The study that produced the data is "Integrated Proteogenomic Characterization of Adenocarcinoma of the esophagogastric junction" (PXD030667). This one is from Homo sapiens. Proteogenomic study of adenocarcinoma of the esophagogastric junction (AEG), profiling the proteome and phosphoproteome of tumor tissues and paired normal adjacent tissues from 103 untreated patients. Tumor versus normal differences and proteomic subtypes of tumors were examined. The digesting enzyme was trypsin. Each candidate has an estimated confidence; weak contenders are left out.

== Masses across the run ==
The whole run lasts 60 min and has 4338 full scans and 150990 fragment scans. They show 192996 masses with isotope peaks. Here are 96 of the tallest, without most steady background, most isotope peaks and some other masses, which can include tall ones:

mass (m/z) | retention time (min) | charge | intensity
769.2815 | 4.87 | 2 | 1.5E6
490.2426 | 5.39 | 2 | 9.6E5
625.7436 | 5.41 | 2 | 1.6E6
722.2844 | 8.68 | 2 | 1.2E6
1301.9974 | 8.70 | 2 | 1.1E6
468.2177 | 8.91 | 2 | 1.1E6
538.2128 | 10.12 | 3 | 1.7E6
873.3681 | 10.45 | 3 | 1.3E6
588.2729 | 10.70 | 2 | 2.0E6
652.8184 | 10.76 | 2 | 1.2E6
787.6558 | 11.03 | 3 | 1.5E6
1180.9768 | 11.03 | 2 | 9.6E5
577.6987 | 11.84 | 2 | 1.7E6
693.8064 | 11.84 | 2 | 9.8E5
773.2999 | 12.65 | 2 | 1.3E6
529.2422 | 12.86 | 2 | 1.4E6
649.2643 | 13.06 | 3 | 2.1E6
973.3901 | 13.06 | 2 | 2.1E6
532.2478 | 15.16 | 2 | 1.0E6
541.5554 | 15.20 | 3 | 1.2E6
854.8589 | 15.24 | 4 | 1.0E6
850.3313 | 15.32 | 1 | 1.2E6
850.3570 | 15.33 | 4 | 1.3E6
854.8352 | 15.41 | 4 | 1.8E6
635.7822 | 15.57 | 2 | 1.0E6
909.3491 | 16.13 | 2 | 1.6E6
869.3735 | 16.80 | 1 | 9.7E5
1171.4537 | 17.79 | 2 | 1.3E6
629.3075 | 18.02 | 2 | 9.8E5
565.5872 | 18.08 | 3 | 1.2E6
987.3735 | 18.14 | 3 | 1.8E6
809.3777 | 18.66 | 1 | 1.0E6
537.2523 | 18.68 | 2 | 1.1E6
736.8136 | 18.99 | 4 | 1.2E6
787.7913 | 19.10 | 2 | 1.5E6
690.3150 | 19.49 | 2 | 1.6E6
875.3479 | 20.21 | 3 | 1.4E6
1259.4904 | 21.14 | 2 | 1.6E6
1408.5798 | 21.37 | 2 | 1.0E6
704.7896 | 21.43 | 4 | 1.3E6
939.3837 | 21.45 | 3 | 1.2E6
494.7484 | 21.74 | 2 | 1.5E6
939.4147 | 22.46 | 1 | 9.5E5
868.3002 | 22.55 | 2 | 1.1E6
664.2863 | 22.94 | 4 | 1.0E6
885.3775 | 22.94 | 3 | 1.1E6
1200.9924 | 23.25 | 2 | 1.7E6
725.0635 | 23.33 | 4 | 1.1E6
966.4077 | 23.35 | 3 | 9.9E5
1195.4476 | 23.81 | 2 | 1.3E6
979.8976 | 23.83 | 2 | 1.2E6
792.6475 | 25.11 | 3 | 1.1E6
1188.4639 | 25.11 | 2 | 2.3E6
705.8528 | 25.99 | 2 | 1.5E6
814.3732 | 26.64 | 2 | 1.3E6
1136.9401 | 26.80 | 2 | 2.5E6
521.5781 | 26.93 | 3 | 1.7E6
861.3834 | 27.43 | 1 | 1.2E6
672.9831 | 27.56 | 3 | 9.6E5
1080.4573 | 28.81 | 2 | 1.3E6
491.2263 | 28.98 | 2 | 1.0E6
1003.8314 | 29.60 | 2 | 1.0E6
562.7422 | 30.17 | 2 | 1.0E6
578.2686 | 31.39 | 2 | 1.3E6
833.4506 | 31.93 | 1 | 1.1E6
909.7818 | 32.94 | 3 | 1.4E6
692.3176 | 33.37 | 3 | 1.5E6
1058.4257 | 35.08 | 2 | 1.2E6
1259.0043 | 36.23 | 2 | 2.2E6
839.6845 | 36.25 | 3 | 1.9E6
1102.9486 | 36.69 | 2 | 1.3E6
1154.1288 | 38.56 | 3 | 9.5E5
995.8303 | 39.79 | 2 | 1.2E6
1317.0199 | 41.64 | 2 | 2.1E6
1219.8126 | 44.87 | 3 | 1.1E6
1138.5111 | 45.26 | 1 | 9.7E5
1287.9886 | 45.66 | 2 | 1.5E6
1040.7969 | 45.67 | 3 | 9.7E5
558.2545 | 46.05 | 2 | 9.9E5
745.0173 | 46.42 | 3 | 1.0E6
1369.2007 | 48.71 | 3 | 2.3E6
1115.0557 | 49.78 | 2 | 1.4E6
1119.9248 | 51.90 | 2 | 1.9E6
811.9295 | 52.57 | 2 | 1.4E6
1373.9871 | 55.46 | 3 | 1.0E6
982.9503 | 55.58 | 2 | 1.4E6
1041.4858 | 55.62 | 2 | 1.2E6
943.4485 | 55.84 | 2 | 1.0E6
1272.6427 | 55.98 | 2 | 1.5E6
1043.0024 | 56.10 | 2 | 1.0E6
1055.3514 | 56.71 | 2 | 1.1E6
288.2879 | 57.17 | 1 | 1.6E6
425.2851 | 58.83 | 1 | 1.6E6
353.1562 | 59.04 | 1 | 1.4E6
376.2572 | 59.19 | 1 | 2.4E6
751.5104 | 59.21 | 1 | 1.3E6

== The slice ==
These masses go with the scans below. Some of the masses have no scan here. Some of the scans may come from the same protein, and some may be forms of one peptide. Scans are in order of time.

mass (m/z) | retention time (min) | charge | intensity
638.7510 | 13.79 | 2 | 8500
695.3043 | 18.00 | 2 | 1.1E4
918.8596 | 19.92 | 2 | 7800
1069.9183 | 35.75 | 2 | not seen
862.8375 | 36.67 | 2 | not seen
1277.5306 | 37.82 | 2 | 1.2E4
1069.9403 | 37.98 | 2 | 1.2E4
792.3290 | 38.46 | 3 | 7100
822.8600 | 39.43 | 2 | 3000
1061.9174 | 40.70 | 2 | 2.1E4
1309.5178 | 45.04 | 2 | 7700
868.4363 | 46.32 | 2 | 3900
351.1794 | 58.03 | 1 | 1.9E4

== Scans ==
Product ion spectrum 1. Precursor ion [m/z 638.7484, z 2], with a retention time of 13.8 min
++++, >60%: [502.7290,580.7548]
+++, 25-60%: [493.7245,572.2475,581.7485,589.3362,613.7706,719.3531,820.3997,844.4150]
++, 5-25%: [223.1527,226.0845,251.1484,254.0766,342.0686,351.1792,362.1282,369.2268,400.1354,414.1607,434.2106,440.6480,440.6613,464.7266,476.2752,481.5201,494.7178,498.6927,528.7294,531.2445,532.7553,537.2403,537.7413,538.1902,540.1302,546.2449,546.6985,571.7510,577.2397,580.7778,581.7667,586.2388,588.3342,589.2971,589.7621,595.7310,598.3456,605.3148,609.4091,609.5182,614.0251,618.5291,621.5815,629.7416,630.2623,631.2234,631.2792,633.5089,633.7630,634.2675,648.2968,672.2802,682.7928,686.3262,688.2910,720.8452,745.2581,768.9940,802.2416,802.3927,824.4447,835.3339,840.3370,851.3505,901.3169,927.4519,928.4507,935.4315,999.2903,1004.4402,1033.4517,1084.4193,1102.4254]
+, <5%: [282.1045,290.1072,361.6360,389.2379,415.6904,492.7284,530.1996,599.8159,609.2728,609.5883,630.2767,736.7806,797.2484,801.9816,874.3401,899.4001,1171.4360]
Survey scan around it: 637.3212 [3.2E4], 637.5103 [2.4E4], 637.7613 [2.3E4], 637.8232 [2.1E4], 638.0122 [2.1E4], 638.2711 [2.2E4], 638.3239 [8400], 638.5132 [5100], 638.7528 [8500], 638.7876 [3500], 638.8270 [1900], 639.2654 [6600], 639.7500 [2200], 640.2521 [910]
Likeliest peptide: SSS(ph)DTNESEIK, very strong
Source protein: Ribonucleoside-diphosphate reductase subunit M2 B (RRM2B, Q7LG56)
Peaks accounted for: y(3) at 389.2379, y(4) at 476.2752, y(5) at 605.3148, y(6) at 719.3531, y(7) at 820.3997, y(8) at 935.4315, y(9) at 1102.4254, b(3) at 342.0686, y(6)-H2O++ at 351.1792, y(7)-H2O at 802.3927, y(9)-H3PO4 at 1004.4402, y(9)-H2O at 1084.4193, y(9)-H3PO4++ at 502.7290, y(10)-H2O at 1171.4360, y(10)-H3PO4++ at 546.2449, b(5)-H2O at 540.1302, b(9)-H2O at 999.2903, parent-H3PO4++ at 589.7621, parent-H2O++ at 629.7416

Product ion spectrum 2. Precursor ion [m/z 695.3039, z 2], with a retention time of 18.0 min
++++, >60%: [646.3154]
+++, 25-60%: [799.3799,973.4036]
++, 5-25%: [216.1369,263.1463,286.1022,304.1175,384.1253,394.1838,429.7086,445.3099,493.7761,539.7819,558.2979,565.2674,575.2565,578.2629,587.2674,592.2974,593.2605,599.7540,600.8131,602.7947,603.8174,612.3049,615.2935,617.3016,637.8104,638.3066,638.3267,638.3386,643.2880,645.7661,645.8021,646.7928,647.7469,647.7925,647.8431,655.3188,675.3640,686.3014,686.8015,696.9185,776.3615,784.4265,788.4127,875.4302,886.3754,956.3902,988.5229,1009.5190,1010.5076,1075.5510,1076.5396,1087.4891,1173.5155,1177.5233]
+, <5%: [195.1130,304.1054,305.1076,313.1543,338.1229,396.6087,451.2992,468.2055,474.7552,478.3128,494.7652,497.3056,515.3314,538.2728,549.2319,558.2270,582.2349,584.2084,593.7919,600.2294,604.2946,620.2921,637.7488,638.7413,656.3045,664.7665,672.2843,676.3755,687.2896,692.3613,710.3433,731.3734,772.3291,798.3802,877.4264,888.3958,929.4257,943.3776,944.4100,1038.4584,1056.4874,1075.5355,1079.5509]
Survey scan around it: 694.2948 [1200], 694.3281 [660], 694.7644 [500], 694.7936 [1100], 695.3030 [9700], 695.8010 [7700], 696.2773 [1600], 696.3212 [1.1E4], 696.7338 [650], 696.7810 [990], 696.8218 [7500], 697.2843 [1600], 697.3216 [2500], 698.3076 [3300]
Likeliest peptide: SESLSNC(cam)S(ph)IGKK, very strong
Source protein: Ankyrin repeat and SAM domain-containing protein 1A (ANKS1A, Q92625)
Peaks accounted for: y(4) at 445.3099, y(5) at 612.3049, y(6) at 772.3291, y(7) at 886.3754, y(8) at 973.4036, y(10) at 1173.5155, y(10)++ at 587.2674, b(3) at 304.1175, y(7)-H3PO4 at 788.4127, y(8)-H3PO4 at 875.4302, y(8)-NH3 at 956.3902, y(9)-H3PO4 at 988.5229, y(9)-H3PO4++ at 494.7652, y(10)-H3PO4 at 1075.5510, y(10)-H3PO4++ at 538.2728, y(10)-H2O++ at 578.2629, y(11)-H3PO4++ at 602.7947, b(3)-H2O at 286.1022, parent-H3PO4++ at 646.3154, parent-H2O++ at 686.3014, parent-NH3++ at 686.8015

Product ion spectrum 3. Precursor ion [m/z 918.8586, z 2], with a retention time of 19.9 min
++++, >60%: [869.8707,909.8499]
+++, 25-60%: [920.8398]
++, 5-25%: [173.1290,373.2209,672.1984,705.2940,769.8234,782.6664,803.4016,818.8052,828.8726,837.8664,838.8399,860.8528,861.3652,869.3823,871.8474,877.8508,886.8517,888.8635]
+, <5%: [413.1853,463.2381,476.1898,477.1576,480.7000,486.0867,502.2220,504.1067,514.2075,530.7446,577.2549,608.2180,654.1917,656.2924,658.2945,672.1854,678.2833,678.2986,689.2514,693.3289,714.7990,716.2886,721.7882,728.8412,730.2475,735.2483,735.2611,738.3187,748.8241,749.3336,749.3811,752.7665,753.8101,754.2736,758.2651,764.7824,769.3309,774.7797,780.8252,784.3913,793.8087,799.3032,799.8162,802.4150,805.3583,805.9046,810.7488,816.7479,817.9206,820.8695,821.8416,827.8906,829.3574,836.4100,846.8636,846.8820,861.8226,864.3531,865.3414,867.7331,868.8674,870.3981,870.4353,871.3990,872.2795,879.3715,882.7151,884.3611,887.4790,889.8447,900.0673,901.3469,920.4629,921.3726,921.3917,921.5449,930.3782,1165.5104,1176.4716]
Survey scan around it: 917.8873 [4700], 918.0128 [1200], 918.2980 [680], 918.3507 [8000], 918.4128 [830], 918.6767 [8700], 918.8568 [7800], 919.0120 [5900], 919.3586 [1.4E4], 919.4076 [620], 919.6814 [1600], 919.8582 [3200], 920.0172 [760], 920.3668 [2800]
Likeliest peptide: unidentified

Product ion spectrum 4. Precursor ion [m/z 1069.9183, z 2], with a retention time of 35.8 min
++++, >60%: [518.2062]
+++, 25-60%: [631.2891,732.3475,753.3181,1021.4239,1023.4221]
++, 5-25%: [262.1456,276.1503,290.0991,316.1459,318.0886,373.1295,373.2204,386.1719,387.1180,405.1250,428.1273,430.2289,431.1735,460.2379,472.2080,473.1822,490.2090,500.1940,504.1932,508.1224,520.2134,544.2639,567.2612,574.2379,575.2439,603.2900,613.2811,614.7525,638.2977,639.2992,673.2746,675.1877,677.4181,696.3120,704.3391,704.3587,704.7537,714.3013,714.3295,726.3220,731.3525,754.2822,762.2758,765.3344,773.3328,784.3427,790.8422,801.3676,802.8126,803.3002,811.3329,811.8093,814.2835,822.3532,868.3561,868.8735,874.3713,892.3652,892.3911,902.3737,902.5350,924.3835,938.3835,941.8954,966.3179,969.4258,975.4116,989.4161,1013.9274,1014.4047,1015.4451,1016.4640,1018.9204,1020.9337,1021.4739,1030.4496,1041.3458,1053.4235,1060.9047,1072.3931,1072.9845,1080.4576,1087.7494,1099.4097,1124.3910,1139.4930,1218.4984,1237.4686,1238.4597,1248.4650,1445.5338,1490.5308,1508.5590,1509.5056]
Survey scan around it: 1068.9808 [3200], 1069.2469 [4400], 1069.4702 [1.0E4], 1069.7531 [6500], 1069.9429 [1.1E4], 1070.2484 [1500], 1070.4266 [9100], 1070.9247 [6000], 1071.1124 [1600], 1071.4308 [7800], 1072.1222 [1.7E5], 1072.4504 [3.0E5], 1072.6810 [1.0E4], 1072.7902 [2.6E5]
Likeliest peptide: SDSDLLTC(cam)S(ph)PTEDATM(ox)GSR, very strong
Source protein: Ankyrin repeat and SAM domain-containing protein 1A (ANKS1A, Q92625)
Peaks accounted for: y(5) at 567.2612, y(6) at 638.2977, y(7) at 753.3181, y(10) at 1080.4576, y(13) at 1508.5590, b(3) at 290.0991, b(4) at 405.1250, b(5) at 518.2062, b(6) at 631.2891, b(7) at 732.3475, b(8) at 892.3652, y(10)-CH4SO at 1016.4640, y(11)-H3PO4++ at 575.2439, y(13)-H2O at 1490.5308, y(14)-NH3++ at 802.8126, b(4)-H2O at 387.1180, b(5)-H2O at 500.1940, b(6)-H2O at 613.2811, b(7)-H2O at 714.3295, b(8)-H2O at 874.3713, b(9)-H2O at 1041.3458, parent-H3PO4++ at 1020.9337, parent-H2O++ at 1060.9047

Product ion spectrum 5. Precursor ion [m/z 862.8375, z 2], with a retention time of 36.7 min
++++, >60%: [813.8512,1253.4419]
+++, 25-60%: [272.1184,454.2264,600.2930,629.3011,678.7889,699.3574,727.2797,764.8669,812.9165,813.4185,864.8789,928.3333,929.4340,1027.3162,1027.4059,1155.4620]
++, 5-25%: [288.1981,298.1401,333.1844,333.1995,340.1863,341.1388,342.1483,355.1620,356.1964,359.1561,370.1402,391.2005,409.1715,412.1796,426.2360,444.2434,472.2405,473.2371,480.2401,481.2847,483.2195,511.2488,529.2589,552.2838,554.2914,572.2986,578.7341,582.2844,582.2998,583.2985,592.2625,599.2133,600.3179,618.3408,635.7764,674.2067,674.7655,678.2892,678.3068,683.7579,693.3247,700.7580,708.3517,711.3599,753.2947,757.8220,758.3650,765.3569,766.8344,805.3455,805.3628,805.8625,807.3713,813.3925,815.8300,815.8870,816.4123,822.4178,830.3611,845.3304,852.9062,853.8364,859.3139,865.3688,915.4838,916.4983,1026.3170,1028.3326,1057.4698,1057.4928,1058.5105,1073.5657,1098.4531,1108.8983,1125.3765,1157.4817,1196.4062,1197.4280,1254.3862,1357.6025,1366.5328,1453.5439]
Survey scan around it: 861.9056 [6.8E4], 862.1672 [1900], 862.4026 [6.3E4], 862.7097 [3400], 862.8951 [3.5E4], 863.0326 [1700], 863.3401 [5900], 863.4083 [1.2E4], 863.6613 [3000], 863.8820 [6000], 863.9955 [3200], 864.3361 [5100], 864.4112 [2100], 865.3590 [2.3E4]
Likeliest peptide: DGVSLGAVS(ph)S(ph)TEEASR, weak or DGVSLGAVS(ph)ST(ph)EEASR, very weak or DGVSLGAVS(ph)STEEAS(ph)R, very weak
Positional isomers that this scan does not fully resolve.
Source protein: Small integral membrane protein 1 (SMIM1, B2RUZ4)
Peaks accounted for, assuming the first: y(3) at 333.1844, y(7) at 859.3139, y(8) at 1026.3170, y(9) at 1125.3765, y(10) at 1196.4062, y(11) at 1253.4419, y(12) at 1366.5328, y(12)++ at 683.7579, y(13) at 1453.5439, y(13)++ at 727.2797, b(3) at 272.1184, b(4) at 359.1561, b(5) at 472.2405, b(6) at 529.2589, b(7) at 600.2930, b(8) at 699.3574, y(8)-H3PO4 at 928.3333, y(9)-H3PO4 at 1027.4059, y(10)-H3PO4 at 1098.4531, y(11)-H3PO4 at 1155.4620, y(12)-H2O++ at 674.7655, y(13)-H3PO4++ at 678.2892, b(4)-H2O at 341.1388, b(5)-H2O at 454.2264, b(6)-H2O at 511.2488, b(7)-H2O at 582.2844, a(5) at 444.2434, a(7) at 572.2986, parent-H3PO4++ at 813.8512, parent-H2O++ at 853.8364, y(13)-H3PO4++ 13C at 678.7889

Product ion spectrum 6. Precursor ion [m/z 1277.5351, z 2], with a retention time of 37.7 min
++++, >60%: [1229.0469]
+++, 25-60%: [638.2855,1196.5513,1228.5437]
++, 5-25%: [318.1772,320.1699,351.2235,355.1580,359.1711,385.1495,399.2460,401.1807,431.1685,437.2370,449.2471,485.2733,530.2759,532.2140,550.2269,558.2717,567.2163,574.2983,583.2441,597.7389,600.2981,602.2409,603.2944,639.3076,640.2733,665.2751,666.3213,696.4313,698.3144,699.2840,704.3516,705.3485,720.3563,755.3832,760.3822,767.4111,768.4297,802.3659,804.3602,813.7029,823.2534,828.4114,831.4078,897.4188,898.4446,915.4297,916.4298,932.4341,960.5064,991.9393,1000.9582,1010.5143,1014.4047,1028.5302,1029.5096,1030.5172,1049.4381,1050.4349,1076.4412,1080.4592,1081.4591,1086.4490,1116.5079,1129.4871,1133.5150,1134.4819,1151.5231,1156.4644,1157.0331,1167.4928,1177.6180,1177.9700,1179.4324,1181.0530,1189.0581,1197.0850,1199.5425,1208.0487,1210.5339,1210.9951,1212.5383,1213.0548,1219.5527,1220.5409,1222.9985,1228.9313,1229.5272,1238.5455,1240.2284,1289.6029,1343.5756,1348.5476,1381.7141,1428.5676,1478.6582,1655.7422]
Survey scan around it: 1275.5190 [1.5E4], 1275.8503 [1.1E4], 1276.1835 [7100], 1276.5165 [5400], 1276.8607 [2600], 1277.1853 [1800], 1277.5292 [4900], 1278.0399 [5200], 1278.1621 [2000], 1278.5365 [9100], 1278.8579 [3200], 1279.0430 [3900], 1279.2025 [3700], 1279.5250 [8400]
Likeliest peptide: S(ph)LSKSDSDLLTC(cam)SPTEDATM(ox)GSR, moderate or SLS(ph)KSDSDLLTC(cam)SPTEDATM(ox)GSR, very weak or SLSKS(ph)DSDLLTC(cam)SPTEDATM(ox)GSR, very weak
Positional isomers that this scan does not fully resolve.
Source protein: Ankyrin repeat and SAM domain-containing protein 1A (ANKS1A, Q92625)
Peaks accounted for, assuming the first: y(6) at 638.2855, y(10) at 1080.4592, y(11) at 1167.4928, y(13) at 1428.5676, b(5) at 583.2441, y(5)-NH3 at 550.2269, b(5)-H3PO4 at 485.2733, b(6)-H3PO4 at 600.2981, b(8)-H3PO4 at 802.3659, b(9)-H3PO4 at 915.4297, b(10)-H3PO4 at 1028.5302, b(11)-NH3 at 1210.5339, b(12)-H3PO4 at 1289.6029, parent-H3PO4++ at 1228.5437, b(9)-H3PO4 13C at 916.4298, parent-H3PO4++ 13C at 1229.0469

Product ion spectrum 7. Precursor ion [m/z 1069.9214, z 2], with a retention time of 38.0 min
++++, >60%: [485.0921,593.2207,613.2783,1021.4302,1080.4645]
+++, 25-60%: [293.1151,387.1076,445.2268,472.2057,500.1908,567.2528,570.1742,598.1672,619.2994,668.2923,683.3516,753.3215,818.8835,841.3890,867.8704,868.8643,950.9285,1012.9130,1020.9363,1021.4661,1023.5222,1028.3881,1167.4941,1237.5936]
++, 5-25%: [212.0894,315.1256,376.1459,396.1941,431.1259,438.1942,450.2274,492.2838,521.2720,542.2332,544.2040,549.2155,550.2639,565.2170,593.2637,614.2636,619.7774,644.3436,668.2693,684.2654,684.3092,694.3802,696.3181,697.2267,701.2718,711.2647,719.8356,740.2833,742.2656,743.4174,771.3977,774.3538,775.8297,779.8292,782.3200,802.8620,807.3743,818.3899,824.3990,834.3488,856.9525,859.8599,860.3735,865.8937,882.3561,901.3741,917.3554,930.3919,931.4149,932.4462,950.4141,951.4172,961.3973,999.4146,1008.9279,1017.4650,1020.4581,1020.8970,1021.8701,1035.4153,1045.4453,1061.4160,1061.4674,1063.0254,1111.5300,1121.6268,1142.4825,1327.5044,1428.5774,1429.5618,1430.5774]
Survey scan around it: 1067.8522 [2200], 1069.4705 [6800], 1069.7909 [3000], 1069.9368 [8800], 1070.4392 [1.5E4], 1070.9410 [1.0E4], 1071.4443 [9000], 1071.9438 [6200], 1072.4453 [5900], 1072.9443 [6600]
Same precursor as scan 4, but 2 min later. A modification may sit on another residue here, which would move the fragments between the two sites. Shared peaks include that scan's y(5), y(7) and y(10).
Likeliest peptide: S(ph)DSDLLTC(cam)SPTEDATM(ox)GSR, strong or SDS(ph)DLLTC(cam)SPTEDATM(ox)GSR, very weak
Positional isomers that this scan does not fully resolve.
Source protein: Ankyrin repeat and SAM domain-containing protein 1A (ANKS1A, Q92625)
Peaks accounted for, assuming the first: y(5) at 567.2528, y(7) at 753.3215, y(8) at 882.3561, y(10) at 1080.4645, y(11) at 1167.4941, y(12) at 1327.5044, y(13) at 1428.5774, b(4) at 485.0921, b(5) at 598.1672, b(6) at 711.2647, y(15)-H2O++ at 818.8835, b(4)-H3PO4 at 387.1076, b(5)-H3PO4 at 500.1908, b(6)-H3PO4 at 613.2783, b(9)-H3PO4 at 961.3973, parent-H3PO4++ at 1020.9363, parent-NH3++ at 1061.4160, parent-H3PO4++ 13C at 1021.4302

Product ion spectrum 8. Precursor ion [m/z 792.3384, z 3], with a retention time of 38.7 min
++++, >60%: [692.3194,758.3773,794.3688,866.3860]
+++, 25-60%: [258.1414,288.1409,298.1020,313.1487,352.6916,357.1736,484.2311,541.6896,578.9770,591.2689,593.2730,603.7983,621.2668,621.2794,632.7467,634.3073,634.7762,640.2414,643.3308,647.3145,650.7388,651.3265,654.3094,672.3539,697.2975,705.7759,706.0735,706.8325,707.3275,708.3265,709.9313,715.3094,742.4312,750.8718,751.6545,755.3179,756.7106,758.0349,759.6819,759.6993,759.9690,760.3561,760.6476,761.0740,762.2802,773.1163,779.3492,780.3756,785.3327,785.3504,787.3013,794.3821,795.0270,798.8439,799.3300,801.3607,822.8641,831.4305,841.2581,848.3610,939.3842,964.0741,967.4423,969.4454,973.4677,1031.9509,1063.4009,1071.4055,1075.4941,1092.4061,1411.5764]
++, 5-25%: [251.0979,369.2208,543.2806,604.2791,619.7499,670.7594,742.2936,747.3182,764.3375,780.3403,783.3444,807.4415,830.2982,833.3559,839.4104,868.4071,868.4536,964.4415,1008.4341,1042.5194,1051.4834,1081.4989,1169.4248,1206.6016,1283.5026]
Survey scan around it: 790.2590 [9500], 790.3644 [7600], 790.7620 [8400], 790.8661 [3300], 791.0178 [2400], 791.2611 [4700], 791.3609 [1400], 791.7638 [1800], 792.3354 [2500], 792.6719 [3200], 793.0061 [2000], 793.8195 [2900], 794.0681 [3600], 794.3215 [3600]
Likeliest peptide: WEDGS(ph)RDGVSLGAVSSTEEASR, moderate or WEDGSRDGVS(ph)LGAVSSTEEASR, very weak
Positional isomers that this scan does not fully resolve.
Source protein: Small integral membrane protein 1 (SMIM1, B2RUZ4)
Peaks accounted for, assuming the first: y(5) at 591.2689, y(6) at 692.3194, y(7) at 779.3492, y(8) at 866.3860, y(12) at 1206.6016, y(12)++ at 603.7983, y(13)++ at 647.3145, b(10) at 1169.4248, b(13)++ at 705.7759, b(14)++ at 755.3179, b(15)++ at 798.8439, y(8)-H2O at 848.3610, y(11)-H2O at 1075.4941, b(11)-H2O++ at 632.7467, b(12)-H3PO4++ at 621.2794, b(16)-H2O++ at 833.3559, b(20)-H3PO4++ at 1008.4341, parent-H3PO4+++ at 759.6819, internal-SLG at 258.1414

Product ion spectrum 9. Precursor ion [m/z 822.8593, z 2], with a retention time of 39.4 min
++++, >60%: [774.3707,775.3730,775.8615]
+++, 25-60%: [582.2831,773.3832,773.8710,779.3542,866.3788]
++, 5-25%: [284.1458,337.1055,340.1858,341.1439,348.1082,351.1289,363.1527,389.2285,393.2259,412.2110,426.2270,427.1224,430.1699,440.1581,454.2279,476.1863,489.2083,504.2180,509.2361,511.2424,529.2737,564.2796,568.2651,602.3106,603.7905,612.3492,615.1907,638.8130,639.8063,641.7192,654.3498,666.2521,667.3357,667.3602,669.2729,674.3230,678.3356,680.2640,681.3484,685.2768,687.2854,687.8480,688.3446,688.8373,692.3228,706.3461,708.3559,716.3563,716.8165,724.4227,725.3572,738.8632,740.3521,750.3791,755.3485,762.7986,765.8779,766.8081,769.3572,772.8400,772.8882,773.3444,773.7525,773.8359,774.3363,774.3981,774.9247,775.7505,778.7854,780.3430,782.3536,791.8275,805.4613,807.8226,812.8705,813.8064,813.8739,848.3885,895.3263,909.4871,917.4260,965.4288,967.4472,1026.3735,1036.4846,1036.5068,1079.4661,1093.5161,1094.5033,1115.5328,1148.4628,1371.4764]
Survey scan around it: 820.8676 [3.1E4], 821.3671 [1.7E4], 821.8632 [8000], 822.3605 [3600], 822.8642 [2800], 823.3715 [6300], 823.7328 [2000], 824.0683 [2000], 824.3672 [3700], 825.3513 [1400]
Likeliest peptide: DGVS(ph)LGAVSSTEEASR, very strong
Source protein: Small integral membrane protein 1 (SMIM1, B2RUZ4)
Peaks accounted for: y(6) at 692.3228, y(7) at 779.3542, y(10) at 1036.4846, y(11) at 1093.5161, y(12)++ at 603.7905, b(7) at 680.2640, b(9) at 866.3788, y(6)-H2O at 674.3230, y(8)-H2O at 848.3885, y(14)-H3PO4++ at 687.8480, y(15)-H3PO4++ at 716.3563, b(4)-H3PO4 at 341.1439, b(5)-H3PO4 at 454.2279, b(6)-H3PO4 at 511.2424, b(7)-H3PO4 at 582.2831, b(8)-H3PO4 at 681.3484, parent-H3PO4++ at 773.8710, y(14)-H3PO4++ 13C at 688.3446, parent-H3PO4++ 13C at 774.3707

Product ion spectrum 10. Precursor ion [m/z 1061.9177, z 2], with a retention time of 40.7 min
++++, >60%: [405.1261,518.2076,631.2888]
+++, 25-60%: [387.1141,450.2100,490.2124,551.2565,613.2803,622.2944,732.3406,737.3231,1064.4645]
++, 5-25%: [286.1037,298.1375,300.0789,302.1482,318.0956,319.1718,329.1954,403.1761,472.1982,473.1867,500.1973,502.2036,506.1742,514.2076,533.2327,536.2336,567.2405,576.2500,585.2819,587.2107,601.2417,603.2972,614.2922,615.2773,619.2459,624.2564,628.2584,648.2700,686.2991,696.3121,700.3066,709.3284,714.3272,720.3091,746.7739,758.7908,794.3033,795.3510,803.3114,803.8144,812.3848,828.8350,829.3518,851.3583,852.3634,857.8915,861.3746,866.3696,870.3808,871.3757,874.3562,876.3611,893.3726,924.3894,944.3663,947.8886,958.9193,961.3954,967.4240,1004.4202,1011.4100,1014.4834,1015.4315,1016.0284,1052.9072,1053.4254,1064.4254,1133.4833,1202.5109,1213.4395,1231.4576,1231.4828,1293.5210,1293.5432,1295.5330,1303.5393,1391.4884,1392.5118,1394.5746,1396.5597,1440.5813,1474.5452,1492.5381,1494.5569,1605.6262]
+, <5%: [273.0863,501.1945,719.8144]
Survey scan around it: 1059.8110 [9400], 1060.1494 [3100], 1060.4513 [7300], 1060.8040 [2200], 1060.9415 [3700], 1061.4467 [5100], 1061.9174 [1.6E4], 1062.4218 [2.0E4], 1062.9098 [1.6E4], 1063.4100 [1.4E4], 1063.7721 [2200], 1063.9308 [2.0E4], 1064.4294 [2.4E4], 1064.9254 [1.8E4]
Relative to scan 4, the neutral mass is about 16.00 Da lighter. The peaks in common include that scan's b(4), b(5), b(6) and b(7). Shifted by that mass: that scan's y(5) to 551.2565, y(6) to 622.2944, y(7) to 737.3231, y(10) to 1064.4645, y(13) to 1492.5381.
Likeliest peptide: SDSDLLTC(cam)S(ph)PTEDATMGSR, very strong
Source protein: Ankyrin repeat and SAM domain-containing protein 1A (ANKS1A, Q92625)
Peaks accounted for: y(3) at 319.1718, y(4) at 450.2100, y(5) at 551.2565, y(6) at 622.2944, y(7) at 737.3231, y(8) at 866.3696, y(9) at 967.4240, y(10) at 1064.4645, y(11) at 1231.4576, y(12) at 1391.4884, y(13) at 1492.5381, y(13)++ at 746.7739, y(14) at 1605.6262, y(14)++ at 803.3114, b(4) at 405.1261, b(5) at 518.2076, b(6) at 631.2888, b(7) at 732.3406, y(3)-NH3 at 302.1482, y(11)-H3PO4 at 1133.4833, y(11)-H2O at 1213.4395, y(11)-H3PO4++ at 567.2405, y(12)-H3PO4 at 1293.5210, y(13)-H3PO4 at 1394.5746, y(13)-H2O at 1474.5452, y(14)-H2O++ at 794.3033, y(15)-NH3++ at 851.3583, b(4)-H2O at 387.1141, b(5)-H2O at 500.1973, b(6)-H2O at 613.2803, b(7)-H2O at 714.3272, b(8)-H2O at 874.3562, b(9)-H3PO4 at 961.3954, a(5) at 490.2124, a(6) at 603.2972, parent-H2O++ at 1052.9072, y(14)++ 13C at 803.8144

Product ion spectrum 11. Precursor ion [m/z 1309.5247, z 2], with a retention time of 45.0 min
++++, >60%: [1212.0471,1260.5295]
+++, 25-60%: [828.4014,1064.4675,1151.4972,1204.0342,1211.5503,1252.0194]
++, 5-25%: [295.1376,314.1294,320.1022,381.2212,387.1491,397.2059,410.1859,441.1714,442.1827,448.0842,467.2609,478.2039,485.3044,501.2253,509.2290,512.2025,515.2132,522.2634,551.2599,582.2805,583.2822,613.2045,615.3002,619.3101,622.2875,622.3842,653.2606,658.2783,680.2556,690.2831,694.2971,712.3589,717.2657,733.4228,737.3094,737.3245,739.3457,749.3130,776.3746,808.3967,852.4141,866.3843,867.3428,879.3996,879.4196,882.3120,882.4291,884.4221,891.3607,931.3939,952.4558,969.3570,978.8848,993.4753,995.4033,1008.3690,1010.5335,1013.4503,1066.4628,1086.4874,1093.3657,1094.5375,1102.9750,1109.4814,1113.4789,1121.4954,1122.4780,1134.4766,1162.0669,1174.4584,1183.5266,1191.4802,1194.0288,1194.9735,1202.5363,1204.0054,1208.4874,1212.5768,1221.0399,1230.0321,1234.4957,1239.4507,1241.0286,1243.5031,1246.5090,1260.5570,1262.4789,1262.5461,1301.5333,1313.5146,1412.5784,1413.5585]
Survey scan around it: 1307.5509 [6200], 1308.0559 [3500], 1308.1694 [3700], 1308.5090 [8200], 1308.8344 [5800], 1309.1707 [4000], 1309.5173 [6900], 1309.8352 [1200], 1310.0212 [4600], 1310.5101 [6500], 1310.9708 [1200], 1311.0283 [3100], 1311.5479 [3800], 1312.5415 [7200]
Relative to scan 10, this peptide measures about 495.21 Da heavier. Recurring here: scan 10's y(5), y(7) and y(10).
Likeliest peptide: S(ph)LS(ph)KSDSDLLTC(cam)SPTEDATMGSR, weak or S(ph)LSKS(ph)DSDLLTC(cam)SPTEDATMGSR, very weak or S(ph)LSKSDS(ph)DLLTC(cam)SPTEDATMGSR, very weak
Positional isomers that this scan does not fully resolve.
Source protein: Ankyrin repeat and SAM domain-containing protein 1A (ANKS1A, Q92625)
Peaks accounted for, assuming the first: y(5) at 551.2599, y(7) at 737.3245, y(10) at 1064.4675, y(11) at 1151.4972, y(13) at 1412.5784, b(3) at 448.0842, y(11)-NH3 at 1134.4766, b(4)-H3PO4 at 478.2039, b(9)-H3PO4 at 995.4033, parent-H3PO4++ at 1260.5295

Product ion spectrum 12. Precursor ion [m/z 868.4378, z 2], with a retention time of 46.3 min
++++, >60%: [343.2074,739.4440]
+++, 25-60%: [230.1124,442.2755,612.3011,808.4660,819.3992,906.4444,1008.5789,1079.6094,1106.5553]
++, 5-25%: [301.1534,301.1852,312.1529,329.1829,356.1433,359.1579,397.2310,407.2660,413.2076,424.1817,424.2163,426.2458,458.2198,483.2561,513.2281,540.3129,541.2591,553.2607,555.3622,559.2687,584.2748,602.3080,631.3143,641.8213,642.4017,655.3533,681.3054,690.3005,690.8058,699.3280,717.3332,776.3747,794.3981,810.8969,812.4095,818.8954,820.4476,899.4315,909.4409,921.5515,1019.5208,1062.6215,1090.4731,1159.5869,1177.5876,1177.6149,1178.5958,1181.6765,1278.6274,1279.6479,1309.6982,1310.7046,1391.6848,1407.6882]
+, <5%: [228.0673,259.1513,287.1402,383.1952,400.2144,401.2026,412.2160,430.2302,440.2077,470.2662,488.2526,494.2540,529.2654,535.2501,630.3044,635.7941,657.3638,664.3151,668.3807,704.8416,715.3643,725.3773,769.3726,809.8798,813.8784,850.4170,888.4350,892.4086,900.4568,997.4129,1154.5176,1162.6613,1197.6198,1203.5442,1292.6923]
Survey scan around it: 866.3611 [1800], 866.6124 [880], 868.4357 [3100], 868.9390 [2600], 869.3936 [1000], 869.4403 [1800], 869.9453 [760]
Likeliest peptide: SAAVETASLS(ph)PSLVPAR, very strong
Source protein: Protein CLEC16A (CLEC16A, Q2KHT3)
Peaks accounted for: y(3) at 343.2074, y(4) at 442.2755, y(5) at 555.3622, y(6) at 642.4017, y(7) at 739.4440, y(8) at 906.4444, y(9) at 1019.5208, y(10) at 1106.5553, y(11) at 1177.5876, y(12) at 1278.6274, y(13) at 1407.6882, b(3) at 230.1124, b(4) at 329.1829, b(5) at 458.2198, b(6) at 559.2687, b(7) at 630.3044, b(8) at 717.3332, b(10) at 997.4129, y(8)-H3PO4 at 808.4660, y(8)-H2O at 888.4350, y(9)-H3PO4 at 921.5515, y(10)-H3PO4 at 1008.5789, y(11)-H3PO4 at 1079.6094, y(11)-H2O at 1159.5869, y(11)-H3PO4++ at 540.3129, y(12)-NH3++ at 631.3143, y(13)-H3PO4 at 1309.6982, y(13)-H3PO4++ at 655.3533, b(5)-H2O at 440.2077, b(6)-H2O at 541.2591, b(7)-H2O at 612.3011, b(8)-H2O at 699.3280, b(9)-H2O at 812.4095, b(10)-H3PO4 at 899.4315, a(4) at 301.1852, a(5) at 430.2302, a(7) at 602.3080, internal-AVET at 401.2026, y(11) 13C at 1178.5958, y(13)-H3PO4 13C at 1310.7046

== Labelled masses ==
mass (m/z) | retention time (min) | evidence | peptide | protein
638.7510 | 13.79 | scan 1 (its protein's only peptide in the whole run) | SSS(ph)DTNESEIK | RRM2B (rests on one peptide)
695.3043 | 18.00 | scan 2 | SESLSNC(cam)S(ph)IGKK | ANKS1A
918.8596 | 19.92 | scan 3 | unknown | -
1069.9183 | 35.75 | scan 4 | SDSDLLTC(cam)S(ph)PTEDATM(ox)GSR | ANKS1A
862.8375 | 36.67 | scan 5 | DGVSLGAVS(ph)S(ph)TEEASR (site uncertain) | SMIM1
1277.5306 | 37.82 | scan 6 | S(ph)LSKSDSDLLTC(cam)SPTEDATM(ox)GSR (site uncertain) | ANKS1A
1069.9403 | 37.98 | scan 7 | S(ph)DSDLLTC(cam)SPTEDATM(ox)GSR (site uncertain) | ANKS1A
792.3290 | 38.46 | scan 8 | WEDGS(ph)RDGVSLGAVSSTEEASR (site uncertain) | SMIM1
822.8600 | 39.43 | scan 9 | DGVS(ph)LGAVSSTEEASR | SMIM1
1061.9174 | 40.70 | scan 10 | SDSDLLTC(cam)S(ph)PTEDATMGSR | ANKS1A
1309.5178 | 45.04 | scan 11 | S(ph)LS(ph)KSDSDLLTC(cam)SPTEDATMGSR (site uncertain) | ANKS1A
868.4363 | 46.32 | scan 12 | SAAVETASLS(ph)PSLVPAR | CLEC16A
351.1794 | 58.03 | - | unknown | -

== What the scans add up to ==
- Scans 2, 4, 6, 7, 10 and 11: 3 peptides of Ankyrin repeat and SAM domain-containing protein 1A (ANKS1A, Q92625). These scans cover residues 622-656 of its 1134 residues.
- Scans 5, 8 and 9: 2 peptides of Small integral membrane protein 1 (SMIM1, B2RUZ4). These scans cover residues 13-34 of its 78 residues.